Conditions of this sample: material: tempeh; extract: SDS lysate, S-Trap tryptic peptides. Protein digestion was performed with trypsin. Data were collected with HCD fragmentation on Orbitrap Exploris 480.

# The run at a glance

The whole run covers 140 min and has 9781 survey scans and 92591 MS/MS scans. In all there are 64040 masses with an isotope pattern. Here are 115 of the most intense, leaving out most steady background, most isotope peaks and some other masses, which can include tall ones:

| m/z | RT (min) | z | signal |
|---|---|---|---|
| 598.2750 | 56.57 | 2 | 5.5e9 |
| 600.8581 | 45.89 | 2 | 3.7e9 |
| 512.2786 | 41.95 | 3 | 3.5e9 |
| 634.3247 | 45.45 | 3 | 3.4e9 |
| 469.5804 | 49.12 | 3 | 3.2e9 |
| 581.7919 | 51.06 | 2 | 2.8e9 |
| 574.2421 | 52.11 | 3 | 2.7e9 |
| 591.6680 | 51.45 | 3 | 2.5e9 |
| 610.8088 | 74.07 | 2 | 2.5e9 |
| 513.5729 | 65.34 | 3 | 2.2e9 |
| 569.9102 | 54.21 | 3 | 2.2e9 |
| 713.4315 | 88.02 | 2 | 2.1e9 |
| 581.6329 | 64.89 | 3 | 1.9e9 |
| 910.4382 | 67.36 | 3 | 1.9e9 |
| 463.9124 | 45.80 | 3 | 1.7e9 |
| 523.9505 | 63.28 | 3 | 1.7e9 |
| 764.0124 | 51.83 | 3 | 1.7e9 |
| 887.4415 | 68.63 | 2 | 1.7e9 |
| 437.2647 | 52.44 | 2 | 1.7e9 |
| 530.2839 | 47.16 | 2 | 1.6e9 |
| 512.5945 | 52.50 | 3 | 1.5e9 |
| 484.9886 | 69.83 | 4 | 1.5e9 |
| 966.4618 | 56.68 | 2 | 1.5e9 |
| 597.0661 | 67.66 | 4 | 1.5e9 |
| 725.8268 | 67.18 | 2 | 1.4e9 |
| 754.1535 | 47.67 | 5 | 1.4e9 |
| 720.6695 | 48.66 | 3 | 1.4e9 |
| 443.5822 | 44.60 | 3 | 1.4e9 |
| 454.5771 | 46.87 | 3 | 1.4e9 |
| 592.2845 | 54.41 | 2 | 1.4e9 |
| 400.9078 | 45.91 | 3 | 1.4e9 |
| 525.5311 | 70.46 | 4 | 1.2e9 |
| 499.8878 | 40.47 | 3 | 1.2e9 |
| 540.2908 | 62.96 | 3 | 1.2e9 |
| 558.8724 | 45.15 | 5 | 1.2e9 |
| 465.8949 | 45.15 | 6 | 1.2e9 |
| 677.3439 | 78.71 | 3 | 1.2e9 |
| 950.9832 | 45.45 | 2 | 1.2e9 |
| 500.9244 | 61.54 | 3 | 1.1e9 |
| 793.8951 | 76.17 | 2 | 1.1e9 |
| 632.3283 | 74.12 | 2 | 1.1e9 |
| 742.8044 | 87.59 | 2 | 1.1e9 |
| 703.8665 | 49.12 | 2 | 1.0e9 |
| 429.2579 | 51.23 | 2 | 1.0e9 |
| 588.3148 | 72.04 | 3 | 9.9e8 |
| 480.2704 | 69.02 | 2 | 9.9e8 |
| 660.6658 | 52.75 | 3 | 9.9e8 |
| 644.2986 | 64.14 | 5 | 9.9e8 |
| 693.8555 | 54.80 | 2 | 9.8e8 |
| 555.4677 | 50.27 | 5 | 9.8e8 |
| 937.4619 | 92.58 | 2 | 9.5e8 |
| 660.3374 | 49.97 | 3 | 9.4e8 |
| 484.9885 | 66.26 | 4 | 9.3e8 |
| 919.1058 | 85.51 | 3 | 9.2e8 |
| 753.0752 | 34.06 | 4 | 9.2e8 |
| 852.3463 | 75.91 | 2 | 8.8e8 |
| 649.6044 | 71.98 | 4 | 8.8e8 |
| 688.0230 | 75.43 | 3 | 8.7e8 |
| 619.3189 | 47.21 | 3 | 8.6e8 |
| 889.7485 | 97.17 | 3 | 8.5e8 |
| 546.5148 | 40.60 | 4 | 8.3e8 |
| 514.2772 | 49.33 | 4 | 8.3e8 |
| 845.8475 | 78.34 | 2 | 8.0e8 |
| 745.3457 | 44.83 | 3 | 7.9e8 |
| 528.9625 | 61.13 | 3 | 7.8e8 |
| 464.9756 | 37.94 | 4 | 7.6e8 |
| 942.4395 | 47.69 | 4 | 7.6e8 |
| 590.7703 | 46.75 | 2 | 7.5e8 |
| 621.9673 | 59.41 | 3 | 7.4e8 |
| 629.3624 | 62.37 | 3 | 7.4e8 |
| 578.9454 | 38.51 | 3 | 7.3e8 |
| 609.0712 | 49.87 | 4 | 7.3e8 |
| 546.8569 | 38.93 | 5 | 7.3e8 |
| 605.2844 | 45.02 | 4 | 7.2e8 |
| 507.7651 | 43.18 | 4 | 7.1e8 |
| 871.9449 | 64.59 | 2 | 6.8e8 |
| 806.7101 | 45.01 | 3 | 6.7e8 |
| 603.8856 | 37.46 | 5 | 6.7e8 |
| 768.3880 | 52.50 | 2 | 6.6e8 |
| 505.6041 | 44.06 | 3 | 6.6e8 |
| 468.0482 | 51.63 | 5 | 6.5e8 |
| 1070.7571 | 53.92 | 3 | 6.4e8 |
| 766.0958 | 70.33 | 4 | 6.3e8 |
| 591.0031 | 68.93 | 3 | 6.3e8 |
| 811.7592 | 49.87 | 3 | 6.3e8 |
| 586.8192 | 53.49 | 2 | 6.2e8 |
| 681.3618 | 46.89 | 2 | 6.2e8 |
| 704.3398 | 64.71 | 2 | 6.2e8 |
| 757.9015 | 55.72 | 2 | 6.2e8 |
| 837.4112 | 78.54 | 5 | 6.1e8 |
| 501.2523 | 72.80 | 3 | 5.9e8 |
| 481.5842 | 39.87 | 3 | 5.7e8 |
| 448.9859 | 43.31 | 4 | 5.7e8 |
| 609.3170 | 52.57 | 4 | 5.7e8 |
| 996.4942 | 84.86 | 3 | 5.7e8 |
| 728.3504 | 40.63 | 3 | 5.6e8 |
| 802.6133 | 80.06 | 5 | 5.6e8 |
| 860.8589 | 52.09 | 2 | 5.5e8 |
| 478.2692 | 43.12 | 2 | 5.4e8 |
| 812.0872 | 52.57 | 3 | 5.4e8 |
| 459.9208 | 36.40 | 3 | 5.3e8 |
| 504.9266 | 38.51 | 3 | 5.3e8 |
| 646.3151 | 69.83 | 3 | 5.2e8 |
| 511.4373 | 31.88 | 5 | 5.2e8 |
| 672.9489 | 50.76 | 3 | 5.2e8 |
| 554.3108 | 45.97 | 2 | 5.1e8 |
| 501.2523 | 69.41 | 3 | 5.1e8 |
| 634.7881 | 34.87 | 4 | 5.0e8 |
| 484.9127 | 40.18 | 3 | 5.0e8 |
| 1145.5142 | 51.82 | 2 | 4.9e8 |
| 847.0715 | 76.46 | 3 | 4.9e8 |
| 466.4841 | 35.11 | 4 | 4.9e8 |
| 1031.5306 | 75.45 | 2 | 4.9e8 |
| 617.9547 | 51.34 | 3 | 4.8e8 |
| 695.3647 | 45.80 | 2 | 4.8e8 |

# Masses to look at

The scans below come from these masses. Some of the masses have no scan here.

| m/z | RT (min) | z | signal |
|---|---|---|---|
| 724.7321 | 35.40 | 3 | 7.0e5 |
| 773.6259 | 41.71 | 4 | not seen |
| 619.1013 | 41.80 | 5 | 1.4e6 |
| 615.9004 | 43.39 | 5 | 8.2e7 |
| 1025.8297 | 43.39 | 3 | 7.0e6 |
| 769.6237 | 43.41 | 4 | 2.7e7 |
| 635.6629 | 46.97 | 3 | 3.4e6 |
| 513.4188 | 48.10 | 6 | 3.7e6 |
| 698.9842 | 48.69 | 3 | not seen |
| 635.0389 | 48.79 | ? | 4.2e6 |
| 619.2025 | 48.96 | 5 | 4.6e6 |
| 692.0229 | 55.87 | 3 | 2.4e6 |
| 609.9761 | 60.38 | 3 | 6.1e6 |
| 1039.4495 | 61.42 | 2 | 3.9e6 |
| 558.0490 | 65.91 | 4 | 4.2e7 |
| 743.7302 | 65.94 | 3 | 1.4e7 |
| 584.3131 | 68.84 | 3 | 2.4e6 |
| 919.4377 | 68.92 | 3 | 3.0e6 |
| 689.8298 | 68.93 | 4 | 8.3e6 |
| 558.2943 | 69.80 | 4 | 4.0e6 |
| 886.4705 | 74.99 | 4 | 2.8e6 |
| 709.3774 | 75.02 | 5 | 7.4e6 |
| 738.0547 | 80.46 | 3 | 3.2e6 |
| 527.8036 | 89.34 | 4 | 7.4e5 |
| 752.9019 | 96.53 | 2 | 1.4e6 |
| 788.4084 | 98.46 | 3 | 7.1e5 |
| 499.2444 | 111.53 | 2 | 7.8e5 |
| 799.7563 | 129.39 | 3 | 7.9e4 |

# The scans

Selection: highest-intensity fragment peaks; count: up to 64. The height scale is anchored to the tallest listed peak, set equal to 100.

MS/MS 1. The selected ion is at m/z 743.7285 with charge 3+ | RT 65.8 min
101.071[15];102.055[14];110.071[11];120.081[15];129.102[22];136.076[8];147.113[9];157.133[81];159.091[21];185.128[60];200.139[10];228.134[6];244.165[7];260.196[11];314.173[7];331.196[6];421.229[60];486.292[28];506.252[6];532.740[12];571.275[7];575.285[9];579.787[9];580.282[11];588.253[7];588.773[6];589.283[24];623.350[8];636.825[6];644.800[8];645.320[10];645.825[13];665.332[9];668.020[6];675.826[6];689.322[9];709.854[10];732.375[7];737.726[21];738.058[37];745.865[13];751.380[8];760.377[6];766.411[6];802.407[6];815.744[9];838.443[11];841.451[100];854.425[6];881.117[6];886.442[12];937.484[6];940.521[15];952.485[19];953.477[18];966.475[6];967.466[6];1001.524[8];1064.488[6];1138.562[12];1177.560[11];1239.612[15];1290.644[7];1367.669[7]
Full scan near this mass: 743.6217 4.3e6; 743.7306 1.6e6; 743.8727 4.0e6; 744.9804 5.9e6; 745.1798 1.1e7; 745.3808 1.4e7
Identified fragments: {"841.45": "y7", "421.23": "y7++", "940.52": "y8", "766.41": "y13++", "937.48": "y16++", "1001.52": "y17++", "668.02": "y17+++", "228.13": "b2", "506.25": "b9-H2O++", "579.79": "b10-H2O++", "580.28": "b10-NH3++", "636.83": "b11-NH3++", "101.07": "a1", "200.14": "a2", "737.73": "p-H2O+++", "738.06": "p-NH3+++", "102.06": "imm. E", "120.08": "imm. F"}
Shortlist:
#1 QVKNNNPFSFLVPPKESQR (prob. 0.90)

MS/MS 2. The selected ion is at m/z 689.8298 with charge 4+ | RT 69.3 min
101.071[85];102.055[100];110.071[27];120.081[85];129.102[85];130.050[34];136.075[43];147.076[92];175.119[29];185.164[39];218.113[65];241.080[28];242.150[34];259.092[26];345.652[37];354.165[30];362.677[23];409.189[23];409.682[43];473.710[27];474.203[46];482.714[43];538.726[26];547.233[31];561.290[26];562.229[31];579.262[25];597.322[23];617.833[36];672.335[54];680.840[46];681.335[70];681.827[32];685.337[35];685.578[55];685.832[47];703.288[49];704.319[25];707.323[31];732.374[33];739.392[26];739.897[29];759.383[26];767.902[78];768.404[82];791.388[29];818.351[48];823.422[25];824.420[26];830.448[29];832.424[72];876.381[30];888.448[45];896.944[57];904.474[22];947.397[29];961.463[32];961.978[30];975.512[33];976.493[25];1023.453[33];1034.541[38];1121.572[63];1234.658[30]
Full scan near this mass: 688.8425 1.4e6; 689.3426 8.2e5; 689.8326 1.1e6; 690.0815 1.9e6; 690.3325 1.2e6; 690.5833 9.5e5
Identified fragments: {"147.08": "y1", "218.11": "y2", "830.45": "y7", "1034.54": "y9", "1121.57": "y10", "561.29": "y10++", "1234.66": "y11", "617.83": "y11++", "739.39": "y14++", "767.90": "y15++", "832.42": "y16++", "896.94": "y17++", "961.46": "y18++", "579.26": "b5", "707.32": "b6", "354.17": "b6++", "482.71": "b8++", "547.23": "b9++", "130.05": "y1-NH3", "759.38": "y15-NH3++", "823.42": "y16-H2O++", "345.65": "b6-NH3++", "818.35": "b7-NH3", "409.19": "b7-H2O++", "409.68": "b7-NH3++", "947.40": "b8-NH3", "473.71": "b8-H2O++", "474.20": "b8-NH3++", "538.73": "b9-NH3++", "703.29": "b13-H2O++", "101.07": "a1", "685.58": "p-NH3++++", "241.08": "internal EE-H2O", "259.09": "internal EE", "102.06": "imm. E", "110.07": "imm. H", "120.08": "imm. F", "685.83": "p-NH3++++ M+1", "739.90": "y14++ M+1", "768.40": "y15++ M+1"}
Shortlist:
#1 QGQHQQQEEEGGSVLSGFSKHFLAQ (prob. 0.99)

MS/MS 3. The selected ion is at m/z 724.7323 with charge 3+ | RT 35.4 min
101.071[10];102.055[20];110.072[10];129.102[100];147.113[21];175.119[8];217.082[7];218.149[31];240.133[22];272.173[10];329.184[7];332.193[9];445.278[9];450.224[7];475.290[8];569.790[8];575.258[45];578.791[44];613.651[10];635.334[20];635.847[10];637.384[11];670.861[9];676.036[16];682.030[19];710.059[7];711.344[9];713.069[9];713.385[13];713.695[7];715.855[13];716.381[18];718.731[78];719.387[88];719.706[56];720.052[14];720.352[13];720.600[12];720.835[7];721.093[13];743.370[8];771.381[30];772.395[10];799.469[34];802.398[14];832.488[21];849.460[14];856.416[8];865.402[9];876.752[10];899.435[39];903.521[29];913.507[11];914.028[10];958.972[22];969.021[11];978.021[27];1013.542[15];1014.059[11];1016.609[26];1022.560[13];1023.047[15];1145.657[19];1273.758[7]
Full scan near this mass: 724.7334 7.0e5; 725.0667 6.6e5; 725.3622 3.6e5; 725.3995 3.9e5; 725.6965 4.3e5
Identified fragments: {"147.11": "y1", "218.15": "y2", "475.29": "y5", "1145.66": "y12", "635.85": "b13++", "849.46": "b17++", "978.02": "b20++", "1013.54": "b21++", "129.10": "y1-H2O", "719.39": "b15-NH3++", "969.02": "b20-H2O++", "718.73": "p-H2O+++", "329.18": "internal AVSA"}
Shortlist:
#1 NDKPSTISLATAAIADKAVSAK (prob. 0.30)

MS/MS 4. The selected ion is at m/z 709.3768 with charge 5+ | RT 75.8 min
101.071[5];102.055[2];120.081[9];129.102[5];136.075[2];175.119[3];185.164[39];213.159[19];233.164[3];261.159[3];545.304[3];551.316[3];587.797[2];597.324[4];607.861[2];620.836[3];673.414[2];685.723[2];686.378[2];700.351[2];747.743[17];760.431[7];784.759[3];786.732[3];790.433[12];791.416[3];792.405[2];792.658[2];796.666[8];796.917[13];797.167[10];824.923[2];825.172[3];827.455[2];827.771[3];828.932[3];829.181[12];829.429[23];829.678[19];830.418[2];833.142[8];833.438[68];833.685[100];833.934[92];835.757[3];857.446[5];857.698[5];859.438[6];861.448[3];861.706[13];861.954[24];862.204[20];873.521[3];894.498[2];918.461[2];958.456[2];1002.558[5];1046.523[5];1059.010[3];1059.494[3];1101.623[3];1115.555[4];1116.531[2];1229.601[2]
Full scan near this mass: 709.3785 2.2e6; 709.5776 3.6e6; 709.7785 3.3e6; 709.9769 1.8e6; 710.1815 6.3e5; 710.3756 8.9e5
Identified fragments: {"175.12": "y1", "545.30": "y4", "760.43": "y6", "873.52": "y7", "1002.56": "y8", "1101.62": "y9", "551.32": "y9++", "607.86": "y10++", "685.72": "y17+++", "747.74": "y19+++", "790.43": "y20+++", "213.16": "b2", "861.45": "b7", "918.46": "b8", "1046.52": "b9", "587.80": "b10++", "1115.56": "b19++", "185.16": "a2", "101.07": "imm. Q", "102.06": "imm. E", "120.08": "imm. F"}
Shortlist:
#1 VLFSREEGQQQGEQRLQESVIVEISKEQIR (prob. 0.99)

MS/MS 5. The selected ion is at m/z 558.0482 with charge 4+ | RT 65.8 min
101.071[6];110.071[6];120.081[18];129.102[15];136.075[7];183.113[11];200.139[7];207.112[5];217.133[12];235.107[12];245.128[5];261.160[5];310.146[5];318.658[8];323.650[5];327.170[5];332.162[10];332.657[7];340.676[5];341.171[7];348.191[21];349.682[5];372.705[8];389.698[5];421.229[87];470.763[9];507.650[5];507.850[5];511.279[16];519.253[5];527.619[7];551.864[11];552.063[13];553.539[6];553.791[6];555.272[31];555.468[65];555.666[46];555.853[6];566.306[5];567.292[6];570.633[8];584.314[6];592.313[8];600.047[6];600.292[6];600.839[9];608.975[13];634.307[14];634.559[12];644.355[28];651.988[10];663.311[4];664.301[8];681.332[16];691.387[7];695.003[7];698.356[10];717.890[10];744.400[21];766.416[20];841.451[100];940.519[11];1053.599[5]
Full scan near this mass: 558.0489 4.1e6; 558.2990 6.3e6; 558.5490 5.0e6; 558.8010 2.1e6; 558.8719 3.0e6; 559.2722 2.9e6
Same neutral mass as scan 1, in a different charge state and at about the same time. The peaks in common include that scan's y7, y7++, y8 and y13++.
Identified fragments: {"519.25": "y4", "744.40": "y6", "372.71": "y6++", "841.45": "y7", "421.23": "y7++", "940.52": "y8", "470.76": "y8++", "1053.60": "y9", "600.84": "y10++", "644.36": "y11++", "717.89": "y12++", "766.42": "y13++", "511.28": "y13+++", "584.31": "b5", "698.36": "b6", "349.68": "b6++", "566.31": "b5-H2O", "567.29": "b5-NH3", "681.33": "b6-NH3", "340.68": "b6-H2O++", "341.17": "b6-NH3++", "389.70": "b7-NH3++", "101.07": "a1", "200.14": "a2", "553.79": "p-NH3++++", "207.11": "internal FS-CO", "217.13": "internal PF-CO", "235.11": "internal FS", "245.13": "internal PF", "261.16": "internal FL", "332.16": "internal PFS", "348.19": "internal SFL", "592.31": "internal PFSFL", "120.08": "imm. F"}
Shortlist:
#1 QVKNNNPFSFLVPPKESQR (prob. 0.99)

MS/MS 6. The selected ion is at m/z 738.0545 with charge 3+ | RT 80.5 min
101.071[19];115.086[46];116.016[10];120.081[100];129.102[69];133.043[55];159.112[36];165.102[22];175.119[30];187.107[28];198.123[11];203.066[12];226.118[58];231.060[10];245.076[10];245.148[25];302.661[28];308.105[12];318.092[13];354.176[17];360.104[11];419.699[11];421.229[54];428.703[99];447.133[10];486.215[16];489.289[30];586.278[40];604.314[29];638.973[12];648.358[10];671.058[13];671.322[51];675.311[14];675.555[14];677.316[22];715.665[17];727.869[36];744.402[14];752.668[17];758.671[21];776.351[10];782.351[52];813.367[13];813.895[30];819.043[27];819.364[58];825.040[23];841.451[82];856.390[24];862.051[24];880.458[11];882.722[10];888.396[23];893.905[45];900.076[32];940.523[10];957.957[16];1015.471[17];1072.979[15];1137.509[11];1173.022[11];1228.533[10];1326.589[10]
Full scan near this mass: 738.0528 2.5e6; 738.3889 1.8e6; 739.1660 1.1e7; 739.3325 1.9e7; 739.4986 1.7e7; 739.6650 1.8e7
Against scan 1, this peptide measures about 17.02 Da lighter. Recurring here: scan 1's y7, y7++ and y8.
Identified fragments: {"175.12": "y1", "744.40": "y6", "841.45": "y7", "421.23": "y7++", "940.52": "y8", "880.46": "y15++", "101.07": "imm. Q", "120.08": "imm. F"}
Shortlist:
#1 [-17.0265]-QVKNNNPFSFLVPPKESQR (prob. 0.90)

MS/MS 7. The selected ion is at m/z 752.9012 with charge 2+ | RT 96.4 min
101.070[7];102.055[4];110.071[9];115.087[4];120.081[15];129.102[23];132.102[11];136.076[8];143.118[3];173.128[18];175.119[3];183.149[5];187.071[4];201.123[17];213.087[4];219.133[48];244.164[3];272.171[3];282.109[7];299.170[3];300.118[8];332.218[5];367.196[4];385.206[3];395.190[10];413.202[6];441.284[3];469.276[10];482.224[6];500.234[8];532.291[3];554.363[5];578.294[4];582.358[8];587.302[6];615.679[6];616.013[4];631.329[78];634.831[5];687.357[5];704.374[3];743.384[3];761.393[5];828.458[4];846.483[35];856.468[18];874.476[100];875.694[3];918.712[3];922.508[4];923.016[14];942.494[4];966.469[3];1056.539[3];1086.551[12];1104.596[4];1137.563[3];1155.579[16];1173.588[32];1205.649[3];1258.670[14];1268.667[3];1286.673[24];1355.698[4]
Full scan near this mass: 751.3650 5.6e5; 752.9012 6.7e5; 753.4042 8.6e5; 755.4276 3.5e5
Identified fragments: {"132.10": "y1", "219.13": "y2", "332.22": "y3", "631.33": "y6", "1104.60": "y10", "1205.65": "y11", "187.07": "b2", "704.37": "b6", "761.39": "b7", "874.48": "b8", "1086.55": "b10", "1173.59": "b11", "587.30": "b11++", "1286.67": "b12", "687.36": "b13++", "201.12": "y2-H2O", "743.38": "b7-H2O", "856.47": "b8-H2O", "1155.58": "b11-H2O", "578.29": "b11-H2O++", "1268.67": "b12-H2O", "634.83": "b12-H2O++", "1355.70": "b13-H2O", "102.06": "a1", "846.48": "a8", "1258.67": "a12", "213.09": "internal PN[+0.9840]", "282.11": "internal PN[+0.9840]S-H2O", "300.12": "internal PN[+0.9840]S", "413.20": "internal IPN[+0.9840]S", "500.23": "internal PN[+0.9840]SIS", "120.08": "imm. F"}
Shortlist:
#1 EGLTFRGIPN[+0.9840]SISI (prob. 0.95)

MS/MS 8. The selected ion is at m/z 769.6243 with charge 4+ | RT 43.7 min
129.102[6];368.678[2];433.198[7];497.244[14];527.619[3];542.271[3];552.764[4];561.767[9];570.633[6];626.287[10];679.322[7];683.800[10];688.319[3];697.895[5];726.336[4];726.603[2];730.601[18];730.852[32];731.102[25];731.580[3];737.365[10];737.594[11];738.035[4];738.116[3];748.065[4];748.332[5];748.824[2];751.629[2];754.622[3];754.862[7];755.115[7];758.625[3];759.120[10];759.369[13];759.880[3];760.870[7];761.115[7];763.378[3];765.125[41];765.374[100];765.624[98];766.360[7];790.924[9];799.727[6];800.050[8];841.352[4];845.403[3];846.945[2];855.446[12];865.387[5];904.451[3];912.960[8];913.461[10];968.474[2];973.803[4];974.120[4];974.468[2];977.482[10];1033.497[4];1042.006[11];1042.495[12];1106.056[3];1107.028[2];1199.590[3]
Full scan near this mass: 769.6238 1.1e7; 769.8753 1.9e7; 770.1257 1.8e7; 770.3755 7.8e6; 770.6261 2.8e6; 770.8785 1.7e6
Identified fragments: {"697.90": "y11++", "790.92": "y13++", "527.62": "y13+++", "855.45": "y14++", "570.63": "y14+++", "912.96": "y15++", "977.48": "y16++", "1042.01": "y17++", "1106.06": "y18++", "799.73": "y20+++", "845.40": "y21+++", "737.37": "y24++++", "542.27": "b4", "679.32": "b5", "368.68": "b6++", "865.39": "b7", "433.20": "b7++", "497.24": "b8++", "561.77": "b9++", "626.29": "b10++", "683.80": "b11++", "748.33": "b12++", "841.35": "b14++", "688.32": "b17+++", "846.95": "y14-NH3++", "904.45": "y15-NH3++", "968.47": "y16-H2O++", "1033.50": "y17-NH3++", "552.76": "b9-H2O++", "765.13": "p-H2O++++", "765.37": "p-NH3++++", "765.62": "p-NH3++++ M+1", "913.46": "y15++ M+1"}
Shortlist:
#1 ERQQHGEKEEDEGEQPRPFPFPRPR (prob. 0.90)

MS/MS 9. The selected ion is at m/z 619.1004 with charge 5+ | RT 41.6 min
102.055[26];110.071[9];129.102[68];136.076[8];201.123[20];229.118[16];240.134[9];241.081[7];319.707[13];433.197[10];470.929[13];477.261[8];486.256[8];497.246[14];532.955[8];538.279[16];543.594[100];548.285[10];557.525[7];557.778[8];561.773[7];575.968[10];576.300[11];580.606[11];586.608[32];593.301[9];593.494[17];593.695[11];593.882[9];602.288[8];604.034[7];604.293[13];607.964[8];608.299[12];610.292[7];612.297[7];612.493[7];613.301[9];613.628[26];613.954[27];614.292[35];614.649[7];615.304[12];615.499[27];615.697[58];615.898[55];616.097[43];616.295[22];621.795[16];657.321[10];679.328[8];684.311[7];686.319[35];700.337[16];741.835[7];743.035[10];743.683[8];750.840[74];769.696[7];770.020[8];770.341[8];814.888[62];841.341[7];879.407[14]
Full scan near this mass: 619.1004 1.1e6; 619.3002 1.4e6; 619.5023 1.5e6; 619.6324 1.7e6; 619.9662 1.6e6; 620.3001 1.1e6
Identified fragments: none made
Shortlist: no confident match

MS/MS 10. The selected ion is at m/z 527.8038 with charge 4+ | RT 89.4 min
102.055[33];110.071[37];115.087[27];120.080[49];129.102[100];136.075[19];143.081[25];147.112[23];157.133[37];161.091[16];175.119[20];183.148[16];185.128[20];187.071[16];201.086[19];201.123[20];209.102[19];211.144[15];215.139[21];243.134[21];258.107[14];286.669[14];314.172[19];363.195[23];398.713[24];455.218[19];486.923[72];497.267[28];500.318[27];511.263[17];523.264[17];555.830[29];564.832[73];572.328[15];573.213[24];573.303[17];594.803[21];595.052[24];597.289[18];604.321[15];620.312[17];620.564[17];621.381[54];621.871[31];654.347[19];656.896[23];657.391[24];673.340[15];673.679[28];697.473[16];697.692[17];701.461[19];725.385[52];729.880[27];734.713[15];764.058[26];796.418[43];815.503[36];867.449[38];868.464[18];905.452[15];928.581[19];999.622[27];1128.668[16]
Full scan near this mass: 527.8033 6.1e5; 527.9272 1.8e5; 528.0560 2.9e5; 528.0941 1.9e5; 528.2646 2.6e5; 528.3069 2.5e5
Identified fragments: {"147.11": "y1", "701.46": "y6", "815.50": "y7", "928.58": "y8", "999.62": "y9", "500.32": "y9++", "1128.67": "y10", "564.83": "y10++", "621.38": "y11++", "656.90": "y12++", "143.08": "b2", "497.27": "b5", "725.39": "b7", "363.20": "b7++", "796.42": "b8", "398.71": "b8++", "867.45": "b9", "129.10": "y1-H2O", "555.83": "y10-H2O++", "115.09": "a2", "258.11": "internal DAA", "314.17": "internal AIE", "597.29": "internal PEIDAA", "102.06": "imm. E"}
Shortlist:
#1 AAKPEIDAAIEALNALKLEK (prob. 0.99)

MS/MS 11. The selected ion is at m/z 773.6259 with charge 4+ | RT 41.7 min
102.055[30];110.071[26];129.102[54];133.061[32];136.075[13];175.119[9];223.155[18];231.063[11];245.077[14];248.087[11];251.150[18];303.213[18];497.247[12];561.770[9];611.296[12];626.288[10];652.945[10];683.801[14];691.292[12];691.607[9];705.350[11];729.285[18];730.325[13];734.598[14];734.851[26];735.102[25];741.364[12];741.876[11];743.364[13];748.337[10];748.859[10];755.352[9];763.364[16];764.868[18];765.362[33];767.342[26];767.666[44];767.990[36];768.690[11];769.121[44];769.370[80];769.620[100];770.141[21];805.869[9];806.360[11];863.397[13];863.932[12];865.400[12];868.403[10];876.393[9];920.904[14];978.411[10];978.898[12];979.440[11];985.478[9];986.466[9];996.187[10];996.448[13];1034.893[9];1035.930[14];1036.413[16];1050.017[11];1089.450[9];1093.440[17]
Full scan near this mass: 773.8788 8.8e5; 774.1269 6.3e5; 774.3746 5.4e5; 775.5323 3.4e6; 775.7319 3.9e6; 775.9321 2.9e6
Identified fragments: {"175.12": "y1", "985.48": "y16++", "1050.02": "y17++", "741.36": "y24++++", "865.40": "b7", "497.25": "b8++", "561.77": "b9++", "626.29": "b10++", "683.80": "b11++", "748.34": "b12++", "102.06": "a1", "769.12": "p-H2O++++", "769.37": "p-NH3++++", "110.07": "imm. H", "769.62": "p-NH3++++ M+1"}
Shortlist:
#1 ERQQHGEKEEDEGEQPRPFP[+15.9949]FPRPR (prob. 0.05)
#2 ERQQHGEKEEDEGEQPRPFPFP[+15.9949]RPR (prob. 0.05)
#3 ERQQHGEKEEDEGEQPRPFPFPRP[+15.9949]R (prob. 0.05)
#4 ERQQHGEKEEDEGEQP[+15.9949]RPFPFPRPR (prob. 0.05)

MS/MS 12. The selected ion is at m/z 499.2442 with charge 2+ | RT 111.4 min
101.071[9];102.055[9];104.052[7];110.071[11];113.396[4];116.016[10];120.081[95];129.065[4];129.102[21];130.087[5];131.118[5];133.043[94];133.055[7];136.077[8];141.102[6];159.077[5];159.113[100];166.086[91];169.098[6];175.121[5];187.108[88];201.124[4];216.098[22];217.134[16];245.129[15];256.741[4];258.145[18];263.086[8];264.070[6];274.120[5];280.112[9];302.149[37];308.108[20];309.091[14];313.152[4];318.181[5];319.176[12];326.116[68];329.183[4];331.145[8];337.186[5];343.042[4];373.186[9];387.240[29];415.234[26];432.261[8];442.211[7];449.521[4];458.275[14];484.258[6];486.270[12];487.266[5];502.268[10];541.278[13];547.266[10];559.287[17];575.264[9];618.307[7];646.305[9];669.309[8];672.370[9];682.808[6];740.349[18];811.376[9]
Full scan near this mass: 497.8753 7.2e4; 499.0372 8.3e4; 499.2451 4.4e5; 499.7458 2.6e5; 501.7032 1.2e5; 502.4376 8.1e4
Identified fragments: {"166.09": "y1", "326.12": "y2", "740.35": "y6", "811.38": "y7", "187.11": "b2", "258.15": "b3", "502.27": "b5", "559.29": "b6", "672.37": "b7", "308.11": "y2-H2O", "169.10": "b2-H2O", "337.19": "b4-H2O", "484.26": "b5-H2O", "541.28": "b6-H2O", "159.11": "a2", "217.13": "internal PF-CO", "245.13": "internal PF", "274.12": "internal LC[+57.0215]", "302.15": "internal PFG", "318.18": "internal FGL", "331.15": "internal GLC[+57.0215]", "373.19": "internal APFG", "415.23": "internal VAPF", "575.26": "internal PFGLC[+57.0215]", "120.08": "imm. F", "133.04": "imm. C(cam)"}
Shortlist:
#1 SVAPFGLC[+57.0215]F (prob. 0.99)

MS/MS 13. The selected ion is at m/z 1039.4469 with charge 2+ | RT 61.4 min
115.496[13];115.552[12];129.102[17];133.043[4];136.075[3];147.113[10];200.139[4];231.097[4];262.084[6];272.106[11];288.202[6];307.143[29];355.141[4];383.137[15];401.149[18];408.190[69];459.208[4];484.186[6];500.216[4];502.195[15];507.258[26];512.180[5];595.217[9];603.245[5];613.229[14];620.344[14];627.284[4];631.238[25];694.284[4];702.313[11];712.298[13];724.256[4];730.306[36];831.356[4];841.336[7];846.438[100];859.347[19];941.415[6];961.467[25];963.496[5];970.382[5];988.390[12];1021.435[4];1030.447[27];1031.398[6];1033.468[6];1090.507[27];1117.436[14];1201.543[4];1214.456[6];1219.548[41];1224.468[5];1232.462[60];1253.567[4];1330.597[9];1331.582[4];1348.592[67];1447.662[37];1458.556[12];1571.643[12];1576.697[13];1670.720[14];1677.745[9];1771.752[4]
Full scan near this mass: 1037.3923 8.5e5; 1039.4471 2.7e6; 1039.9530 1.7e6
Identified fragments: {"147.11": "y1", "307.14": "y2", "408.19": "y3", "507.26": "y4", "620.34": "y5", "846.44": "y7", "961.47": "y8", "1090.51": "y9", "1219.55": "y10", "1348.59": "y11", "1447.66": "y12", "1576.70": "y13", "1677.75": "y14", "272.11": "b2", "401.15": "b3", "502.20": "b4", "631.24": "b5", "730.31": "b6", "859.35": "b7", "988.39": "b8", "1117.44": "b9", "1232.46": "b10", "1458.56": "b12", "1571.64": "b13", "1670.72": "b14", "1771.75": "b15", "129.10": "y1-H2O", "1201.54": "y10-H2O", "383.14": "b3-H2O", "484.19": "b4-H2O", "613.23": "b5-H2O", "712.30": "b6-H2O", "841.34": "b7-H2O", "970.38": "b8-H2O", "1214.46": "b10-H2O", "603.25": "a5", "702.31": "a6", "831.36": "a7", "1030.45": "p-H2O++", "231.10": "internal ET", "262.08": "internal TC[+57.0215]", "459.21": "internal ETEV", "133.04": "imm. C(cam)"}
Shortlist:
#1 C[+39.9949]KETEVEEEDPELVTC[+57.0215]K (prob. 0.75)

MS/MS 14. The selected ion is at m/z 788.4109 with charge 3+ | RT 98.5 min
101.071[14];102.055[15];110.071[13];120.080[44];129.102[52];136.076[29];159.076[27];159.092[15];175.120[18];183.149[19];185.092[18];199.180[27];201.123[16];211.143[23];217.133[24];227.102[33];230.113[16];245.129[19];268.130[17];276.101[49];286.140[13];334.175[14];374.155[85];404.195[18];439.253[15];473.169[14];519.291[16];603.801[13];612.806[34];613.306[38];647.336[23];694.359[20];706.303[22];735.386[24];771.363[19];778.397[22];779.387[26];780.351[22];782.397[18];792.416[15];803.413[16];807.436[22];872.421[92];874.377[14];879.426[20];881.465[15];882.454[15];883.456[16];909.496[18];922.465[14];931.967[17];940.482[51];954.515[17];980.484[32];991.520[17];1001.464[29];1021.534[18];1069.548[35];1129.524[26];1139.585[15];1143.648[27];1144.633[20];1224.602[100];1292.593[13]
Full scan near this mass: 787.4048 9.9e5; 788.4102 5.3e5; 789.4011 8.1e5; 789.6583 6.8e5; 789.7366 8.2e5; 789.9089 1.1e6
Identified fragments: {"175.12": "y1", "519.29": "y5", "647.34": "y6", "778.40": "y7", "879.43": "y8", "980.48": "y9", "1224.60": "y11", "612.81": "y11++", "954.52": "y18++", "735.39": "y22+++", "159.08": "b2", "230.11": "b3", "940.48": "b11", "245.13": "y2-NH3", "603.80": "y11-H2O++", "922.47": "b11-H2O", "1021.53": "b12-H2O", "782.40": "p-NH3+++", "268.13": "internal GVE-H2O", "286.14": "internal GVE", "101.07": "imm. Q", "102.06": "imm. E", "120.08": "imm. F", "613.31": "y11++ M+1"}
Shortlist:
#1 SAAPAGVELGSVVPFTTMQSAVSR picked at isotope +1 (prob. 0.90)

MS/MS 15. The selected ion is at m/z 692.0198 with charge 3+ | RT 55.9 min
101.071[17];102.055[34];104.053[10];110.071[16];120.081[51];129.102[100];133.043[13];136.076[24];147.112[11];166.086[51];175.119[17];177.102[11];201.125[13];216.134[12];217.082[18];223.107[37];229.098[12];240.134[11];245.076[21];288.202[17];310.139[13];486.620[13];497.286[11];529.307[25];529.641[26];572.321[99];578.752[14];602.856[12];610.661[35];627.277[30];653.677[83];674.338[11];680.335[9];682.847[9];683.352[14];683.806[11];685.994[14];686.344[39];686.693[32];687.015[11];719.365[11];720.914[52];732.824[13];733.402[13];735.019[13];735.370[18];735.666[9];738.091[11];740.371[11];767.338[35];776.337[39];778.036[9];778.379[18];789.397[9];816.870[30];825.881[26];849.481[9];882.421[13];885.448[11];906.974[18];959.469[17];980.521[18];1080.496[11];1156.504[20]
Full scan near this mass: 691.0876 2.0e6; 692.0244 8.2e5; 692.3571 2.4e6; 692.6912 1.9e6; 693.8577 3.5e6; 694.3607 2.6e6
Identified fragments: {"175.12": "y1", "497.29": "y4", "602.86": "y10++", "572.32": "y14+++", "653.68": "y16+++", "245.08": "b2", "1080.50": "b9", "789.40": "b13++", "733.40": "y6-NH3", "720.91": "y12-NH3++", "849.48": "y14-NH3++", "906.97": "y15-NH3++", "217.08": "a2", "686.34": "p-NH3+++", "101.07": "imm. Q", "102.06": "imm. E", "120.08": "imm. F"}
Shortlist:
#1 DEDEQPRPIPFPRPQPR (prob. 0.55)

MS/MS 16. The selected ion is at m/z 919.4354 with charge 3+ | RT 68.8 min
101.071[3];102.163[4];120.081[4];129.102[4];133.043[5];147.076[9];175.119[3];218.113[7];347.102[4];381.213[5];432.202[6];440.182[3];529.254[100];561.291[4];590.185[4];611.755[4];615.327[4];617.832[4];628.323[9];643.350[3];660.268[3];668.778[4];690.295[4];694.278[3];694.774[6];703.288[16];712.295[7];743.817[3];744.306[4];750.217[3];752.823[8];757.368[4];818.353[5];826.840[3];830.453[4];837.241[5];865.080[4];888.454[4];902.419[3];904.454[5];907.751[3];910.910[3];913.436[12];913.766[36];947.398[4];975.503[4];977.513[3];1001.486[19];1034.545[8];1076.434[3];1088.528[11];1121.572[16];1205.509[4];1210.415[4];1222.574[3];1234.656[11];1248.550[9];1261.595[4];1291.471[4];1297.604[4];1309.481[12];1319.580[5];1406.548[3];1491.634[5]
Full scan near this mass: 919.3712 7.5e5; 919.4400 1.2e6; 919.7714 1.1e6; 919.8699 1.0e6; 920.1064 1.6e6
Same neutral mass as scan 2, in a different charge state and at about the same time. Shared peaks include scan 2's y1, y2, y7, y9, y10, y10++, y11 and y11++.
Identified fragments: {"147.08": "y1", "218.11": "y2", "615.33": "y5", "830.45": "y7", "977.51": "y8", "1034.55": "y9", "1121.57": "y10", "561.29": "y10++", "1234.66": "y11", "617.83": "y11++", "611.76": "b10++", "668.78": "b12++", "712.30": "b13++", "690.30": "b6-NH3", "818.35": "b7-NH3", "947.40": "b8-NH3", "1076.43": "b9-NH3", "660.27": "b12-NH3++", "1406.55": "b13-NH3", "703.29": "b13-H2O++", "752.82": "b14-H2O++", "1261.60": "b23-NH3++", "101.07": "a1", "913.44": "p-H2O+++", "913.77": "p-NH3+++", "120.08": "imm. F"}
Shortlist:
#1 QGQHQQQEEEGGSVLSGFSKHFLAQ (prob. 0.90)

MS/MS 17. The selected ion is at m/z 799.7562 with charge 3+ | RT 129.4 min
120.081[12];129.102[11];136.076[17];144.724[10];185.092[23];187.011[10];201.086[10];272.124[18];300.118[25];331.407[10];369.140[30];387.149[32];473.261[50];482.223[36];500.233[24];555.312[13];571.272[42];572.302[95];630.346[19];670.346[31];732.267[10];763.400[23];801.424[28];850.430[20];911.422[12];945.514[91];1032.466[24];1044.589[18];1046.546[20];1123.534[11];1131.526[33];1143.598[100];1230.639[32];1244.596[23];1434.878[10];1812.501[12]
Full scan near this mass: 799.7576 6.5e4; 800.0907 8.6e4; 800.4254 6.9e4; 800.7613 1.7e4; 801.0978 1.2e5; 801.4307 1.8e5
Identified fragments: {"763.40": "y7", "850.43": "y8", "1046.55": "y10", "1143.60": "y11", "572.30": "y11++", "1230.64": "y12", "185.09": "b2", "300.12": "b3", "387.15": "b4", "500.23": "b5", "571.27": "b6", "670.35": "b7", "129.10": "y1-H2O", "369.14": "b4-H2O", "482.22": "b5-H2O", "272.12": "a3", "201.09": "internal AE", "120.08": "imm. F"}
Shortlist:
#1 [+42.0106]-AADSLAVLAEALSPPVSPGDFLSK (prob. 0.90)

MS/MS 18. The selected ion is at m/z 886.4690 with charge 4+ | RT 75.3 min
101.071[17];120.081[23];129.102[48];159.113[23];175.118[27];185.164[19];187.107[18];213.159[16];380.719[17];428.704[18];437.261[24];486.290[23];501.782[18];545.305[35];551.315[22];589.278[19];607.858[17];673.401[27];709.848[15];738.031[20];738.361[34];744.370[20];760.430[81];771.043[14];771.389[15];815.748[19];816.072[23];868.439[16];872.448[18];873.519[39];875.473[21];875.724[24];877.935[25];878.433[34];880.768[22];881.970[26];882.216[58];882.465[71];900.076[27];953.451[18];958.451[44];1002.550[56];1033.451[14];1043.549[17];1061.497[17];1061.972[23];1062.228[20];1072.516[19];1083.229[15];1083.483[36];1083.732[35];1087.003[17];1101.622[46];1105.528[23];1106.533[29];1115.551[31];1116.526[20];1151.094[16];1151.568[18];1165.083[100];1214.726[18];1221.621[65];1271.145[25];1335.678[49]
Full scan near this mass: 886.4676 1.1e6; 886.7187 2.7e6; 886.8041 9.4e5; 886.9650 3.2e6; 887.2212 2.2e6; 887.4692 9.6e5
The same neutral mass as scan 4, at another charge and at about the same time. The peaks in common include scan 4's y1, y4, y6, y7, y8, y9, y9++ and y10++.
Identified fragments: {"175.12": "y1", "545.31": "y4", "673.40": "y5", "760.43": "y6", "380.72": "y6++", "873.52": "y7", "437.26": "y7++", "1002.55": "y8", "501.78": "y8++", "1101.62": "y9", "551.32": "y9++", "1214.73": "y10", "607.86": "y10++", "213.16": "b2", "1115.55": "b19++", "1165.08": "b20++", "1221.62": "b21++", "1271.15": "b22++", "1335.68": "b23++", "877.94": "b15-H2O++", "878.43": "b15-NH3++", "1106.53": "b19-H2O++", "185.16": "a2", "881.97": "p-H2O++++", "882.22": "p-NH3++++", "159.11": "internal SV-CO", "187.11": "internal SV", "101.07": "imm. Q", "120.08": "imm. F", "882.47": "p-NH3++++ M+1"}
Shortlist:
#1 VLFSREEGQQQGEQRLQESVIVEISKEQIR (prob. 0.90)

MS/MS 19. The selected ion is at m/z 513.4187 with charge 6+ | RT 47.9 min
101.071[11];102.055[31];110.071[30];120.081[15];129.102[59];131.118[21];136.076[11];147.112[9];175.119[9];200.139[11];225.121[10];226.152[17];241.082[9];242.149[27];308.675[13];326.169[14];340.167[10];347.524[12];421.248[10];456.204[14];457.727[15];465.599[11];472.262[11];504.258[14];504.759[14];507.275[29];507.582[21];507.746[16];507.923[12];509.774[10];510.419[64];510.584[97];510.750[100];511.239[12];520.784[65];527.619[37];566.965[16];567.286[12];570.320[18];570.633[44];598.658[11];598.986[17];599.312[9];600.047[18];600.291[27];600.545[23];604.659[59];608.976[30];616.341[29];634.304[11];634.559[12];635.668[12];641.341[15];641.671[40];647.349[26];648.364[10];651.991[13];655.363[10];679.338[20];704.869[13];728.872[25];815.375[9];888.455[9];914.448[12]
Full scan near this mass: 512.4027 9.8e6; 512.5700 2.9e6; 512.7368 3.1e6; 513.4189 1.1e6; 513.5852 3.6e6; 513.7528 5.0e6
Identified fragments: {"175.12": "y1", "465.60": "y11+++", "527.62": "y13+++", "570.63": "y14+++", "608.98": "y15+++", "651.99": "y16+++", "340.17": "b5++", "456.20": "b11+++", "655.36": "y5-NH3", "102.06": "a1", "510.42": "p-H2O^6", "510.58": "p-NH3^6", "101.07": "imm. Q", "110.07": "imm. H", "120.08": "imm. F", "510.75": "p-NH3^6 M+1"}
Shortlist:
#1 ERQQHGEKEEDEGEQPRPFPFPRPR (prob. 0.90)

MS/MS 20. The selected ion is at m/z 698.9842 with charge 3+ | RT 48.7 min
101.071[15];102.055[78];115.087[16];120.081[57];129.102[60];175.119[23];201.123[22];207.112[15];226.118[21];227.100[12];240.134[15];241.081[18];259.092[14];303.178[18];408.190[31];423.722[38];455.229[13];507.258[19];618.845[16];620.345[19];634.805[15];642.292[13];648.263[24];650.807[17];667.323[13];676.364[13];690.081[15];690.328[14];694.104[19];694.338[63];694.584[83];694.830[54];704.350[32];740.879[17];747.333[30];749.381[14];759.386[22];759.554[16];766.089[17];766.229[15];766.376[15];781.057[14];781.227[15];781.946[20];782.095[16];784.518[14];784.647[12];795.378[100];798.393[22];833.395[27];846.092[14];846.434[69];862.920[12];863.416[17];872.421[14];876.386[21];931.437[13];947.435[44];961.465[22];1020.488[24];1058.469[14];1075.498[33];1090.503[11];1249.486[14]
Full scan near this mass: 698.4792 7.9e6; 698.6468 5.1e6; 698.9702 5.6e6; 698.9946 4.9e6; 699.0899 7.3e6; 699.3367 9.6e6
Identified fragments: {"408.19": "y3", "507.26": "y4", "620.35": "y5", "749.38": "y6", "846.43": "y7", "423.72": "y7++", "961.47": "y8", "1090.50": "y9", "648.26": "b5", "747.33": "b6", "1249.49": "b10", "129.10": "y1-H2O", "102.06": "imm. E"}
Shortlist:
#1 C[+57.0215]KETEVEEEDPELVTC[+57.0215]K (prob. 0.90)

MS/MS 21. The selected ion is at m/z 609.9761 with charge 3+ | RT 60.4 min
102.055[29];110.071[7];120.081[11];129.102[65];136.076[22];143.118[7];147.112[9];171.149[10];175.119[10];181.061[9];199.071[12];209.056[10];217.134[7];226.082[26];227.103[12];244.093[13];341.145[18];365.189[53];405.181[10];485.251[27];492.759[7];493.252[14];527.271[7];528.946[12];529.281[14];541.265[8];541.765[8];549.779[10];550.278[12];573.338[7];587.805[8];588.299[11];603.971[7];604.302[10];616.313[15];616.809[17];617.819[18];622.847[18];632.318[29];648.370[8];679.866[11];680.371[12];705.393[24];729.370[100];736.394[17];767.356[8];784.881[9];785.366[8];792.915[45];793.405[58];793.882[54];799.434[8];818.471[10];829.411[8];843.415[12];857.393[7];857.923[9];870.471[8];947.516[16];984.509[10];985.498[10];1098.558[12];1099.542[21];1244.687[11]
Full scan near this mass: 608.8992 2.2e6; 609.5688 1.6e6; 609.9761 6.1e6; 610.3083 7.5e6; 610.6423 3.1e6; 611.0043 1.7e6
Identified fragments: {"147.11": "y1", "648.37": "y5", "705.39": "y6", "818.47": "y7", "947.52": "y8", "1244.69": "y11", "622.85": "y11++", "679.87": "y12++", "792.92": "y14++", "528.95": "y14+++", "244.09": "b2", "341.15": "b3", "129.10": "y1-H2O", "226.08": "b2-H2O", "102.06": "a1", "603.97": "p-H2O+++", "604.30": "p-NH3+++", "120.08": "imm. F", "529.28": "y14+++ M+1", "680.37": "y12++ M+1"}
Shortlist:
#1 ENPENPSIELGPEFKK (prob. 0.99)
Probably mixed in: LKVREDENNPFYFR [z=3] - y1 175.12, y3 485.25, y4 632.32, y5 729.37, y6 843.42, b7 870.47, b8 984.51, b9 1098.56

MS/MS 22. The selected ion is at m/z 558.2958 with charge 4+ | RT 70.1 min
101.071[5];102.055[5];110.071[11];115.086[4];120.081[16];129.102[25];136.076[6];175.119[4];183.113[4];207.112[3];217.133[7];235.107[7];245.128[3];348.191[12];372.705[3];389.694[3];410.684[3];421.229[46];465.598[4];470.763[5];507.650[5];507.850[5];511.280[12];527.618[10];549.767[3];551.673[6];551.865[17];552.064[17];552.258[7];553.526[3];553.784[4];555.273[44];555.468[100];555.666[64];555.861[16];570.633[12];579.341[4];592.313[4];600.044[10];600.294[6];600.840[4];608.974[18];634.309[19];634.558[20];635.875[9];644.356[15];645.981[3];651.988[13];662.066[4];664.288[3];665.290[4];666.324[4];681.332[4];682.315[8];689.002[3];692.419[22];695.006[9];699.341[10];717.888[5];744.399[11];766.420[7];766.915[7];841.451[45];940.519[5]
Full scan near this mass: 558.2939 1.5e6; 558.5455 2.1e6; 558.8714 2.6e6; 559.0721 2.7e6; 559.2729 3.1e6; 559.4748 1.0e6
Identified fragments: {"175.12": "y1", "744.40": "y6", "372.71": "y6++", "841.45": "y7", "421.23": "y7++", "940.52": "y8", "470.76": "y8++", "600.84": "y10++", "644.36": "y11++", "717.89": "y12++", "766.42": "y13++", "511.28": "y13+++", "699.34": "b6", "681.33": "b6-H2O", "682.32": "b6-NH3", "389.69": "b7-H2O++", "101.07": "a1", "348.19": "internal SFL", "592.31": "internal PFSFL", "102.06": "imm. E", "120.08": "imm. F"}
Shortlist:
#1 QVKN[+0.9840]NNPFSFLVPPKESQR (prob. 0.25)
#2 QVKNNN[+0.9840]PFSFLVPPKESQR (prob. 0.25)
#3 QVKNN[+0.9840]NPFSFLVPPKESQR (prob. 0.25)
#4 Q[+0.9840]VKNNNPFSFLVPPKESQR (prob. 0.15)

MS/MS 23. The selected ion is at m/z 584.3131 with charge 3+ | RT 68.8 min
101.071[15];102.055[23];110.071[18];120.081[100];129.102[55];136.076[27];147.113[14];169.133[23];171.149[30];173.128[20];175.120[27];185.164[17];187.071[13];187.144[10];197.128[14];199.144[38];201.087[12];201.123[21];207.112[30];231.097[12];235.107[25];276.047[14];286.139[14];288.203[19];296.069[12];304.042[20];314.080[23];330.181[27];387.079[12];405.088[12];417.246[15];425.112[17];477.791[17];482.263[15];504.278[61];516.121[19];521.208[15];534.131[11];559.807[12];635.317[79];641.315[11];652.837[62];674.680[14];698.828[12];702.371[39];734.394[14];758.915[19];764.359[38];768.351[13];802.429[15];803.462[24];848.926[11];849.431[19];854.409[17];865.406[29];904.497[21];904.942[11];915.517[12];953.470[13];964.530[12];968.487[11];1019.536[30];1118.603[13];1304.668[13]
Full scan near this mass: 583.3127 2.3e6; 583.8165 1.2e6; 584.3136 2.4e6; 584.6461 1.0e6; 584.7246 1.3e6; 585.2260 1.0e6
Identified fragments: {"147.11": "y1", "803.46": "y8", "1019.54": "y10", "1118.60": "y11", "559.81": "y11++", "1304.67": "y13", "652.84": "y13++", "702.37": "y14++", "758.92": "y15++", "802.43": "y16++", "235.11": "b2", "504.28": "b5", "129.10": "y1-H2O", "201.12": "y2-NH3", "330.18": "b3-H2O", "207.11": "a2", "286.14": "internal VGE", "102.06": "imm. E", "120.08": "imm. F"}
Shortlist:
#1 FSLVGEVDTGAIEKSAK (prob. 0.99)

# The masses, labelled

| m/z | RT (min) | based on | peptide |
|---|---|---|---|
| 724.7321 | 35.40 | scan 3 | NDKPSTISLATAAIADKAVSAK (only a guess) |
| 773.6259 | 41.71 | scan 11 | ERQQHGEKEEDEGEQPRPFP[+15.9949]FPRPR (only a guess) |
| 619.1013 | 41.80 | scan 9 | no label |
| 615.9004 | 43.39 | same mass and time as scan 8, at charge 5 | ERQQHGEKEEDEGEQPRPFPFPRPR |
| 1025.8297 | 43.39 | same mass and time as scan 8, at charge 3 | ERQQHGEKEEDEGEQPRPFPFPRPR |
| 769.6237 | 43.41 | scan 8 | ERQQHGEKEEDEGEQPRPFPFPRPR |
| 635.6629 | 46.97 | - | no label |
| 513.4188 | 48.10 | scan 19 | ERQQHGEKEEDEGEQPRPFPFPRPR |
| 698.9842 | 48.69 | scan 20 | C[+57.0215]KETEVEEEDPELVTC[+57.0215]K |
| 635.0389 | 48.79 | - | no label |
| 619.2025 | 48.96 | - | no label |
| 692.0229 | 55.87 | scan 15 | DEDEQPRPIPFPRPQPR (uncertain) |
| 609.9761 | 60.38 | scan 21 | ENPENPSIELGPEFKK |
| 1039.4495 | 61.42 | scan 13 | C[+39.9949]KETEVEEEDPELVTC[+57.0215]K (uncertain) |
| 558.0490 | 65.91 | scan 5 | QVKNNNPFSFLVPPKESQR |
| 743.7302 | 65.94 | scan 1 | QVKNNNPFSFLVPPKESQR |
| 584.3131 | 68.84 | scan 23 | FSLVGEVDTGAIEKSAK |
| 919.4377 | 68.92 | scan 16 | QGQHQQQEEEGGSVLSGFSKHFLAQ |
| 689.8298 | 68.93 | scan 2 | QGQHQQQEEEGGSVLSGFSKHFLAQ |
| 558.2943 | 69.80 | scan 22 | QVKN[+0.9840]NNPFSFLVPPKESQR (site uncertain) |
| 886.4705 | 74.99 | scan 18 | VLFSREEGQQQGEQRLQESVIVEISKEQIR |
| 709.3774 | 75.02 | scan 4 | VLFSREEGQQQGEQRLQESVIVEISKEQIR |
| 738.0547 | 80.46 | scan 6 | [-17.0265]-QVKNNNPFSFLVPPKESQR |
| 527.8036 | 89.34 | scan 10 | AAKPEIDAAIEALNALKLEK |
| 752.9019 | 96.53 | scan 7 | EGLTFRGIPN[+0.9840]SISI |
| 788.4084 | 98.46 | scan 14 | SAAPAGVELGSVVPFTTMQSAVSR picked at isotope +1 |
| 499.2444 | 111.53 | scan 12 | SVAPFGLC[+57.0215]F |
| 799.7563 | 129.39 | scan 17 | [+42.0106]-AADSLAVLAEALSPPVSPGDFLSK |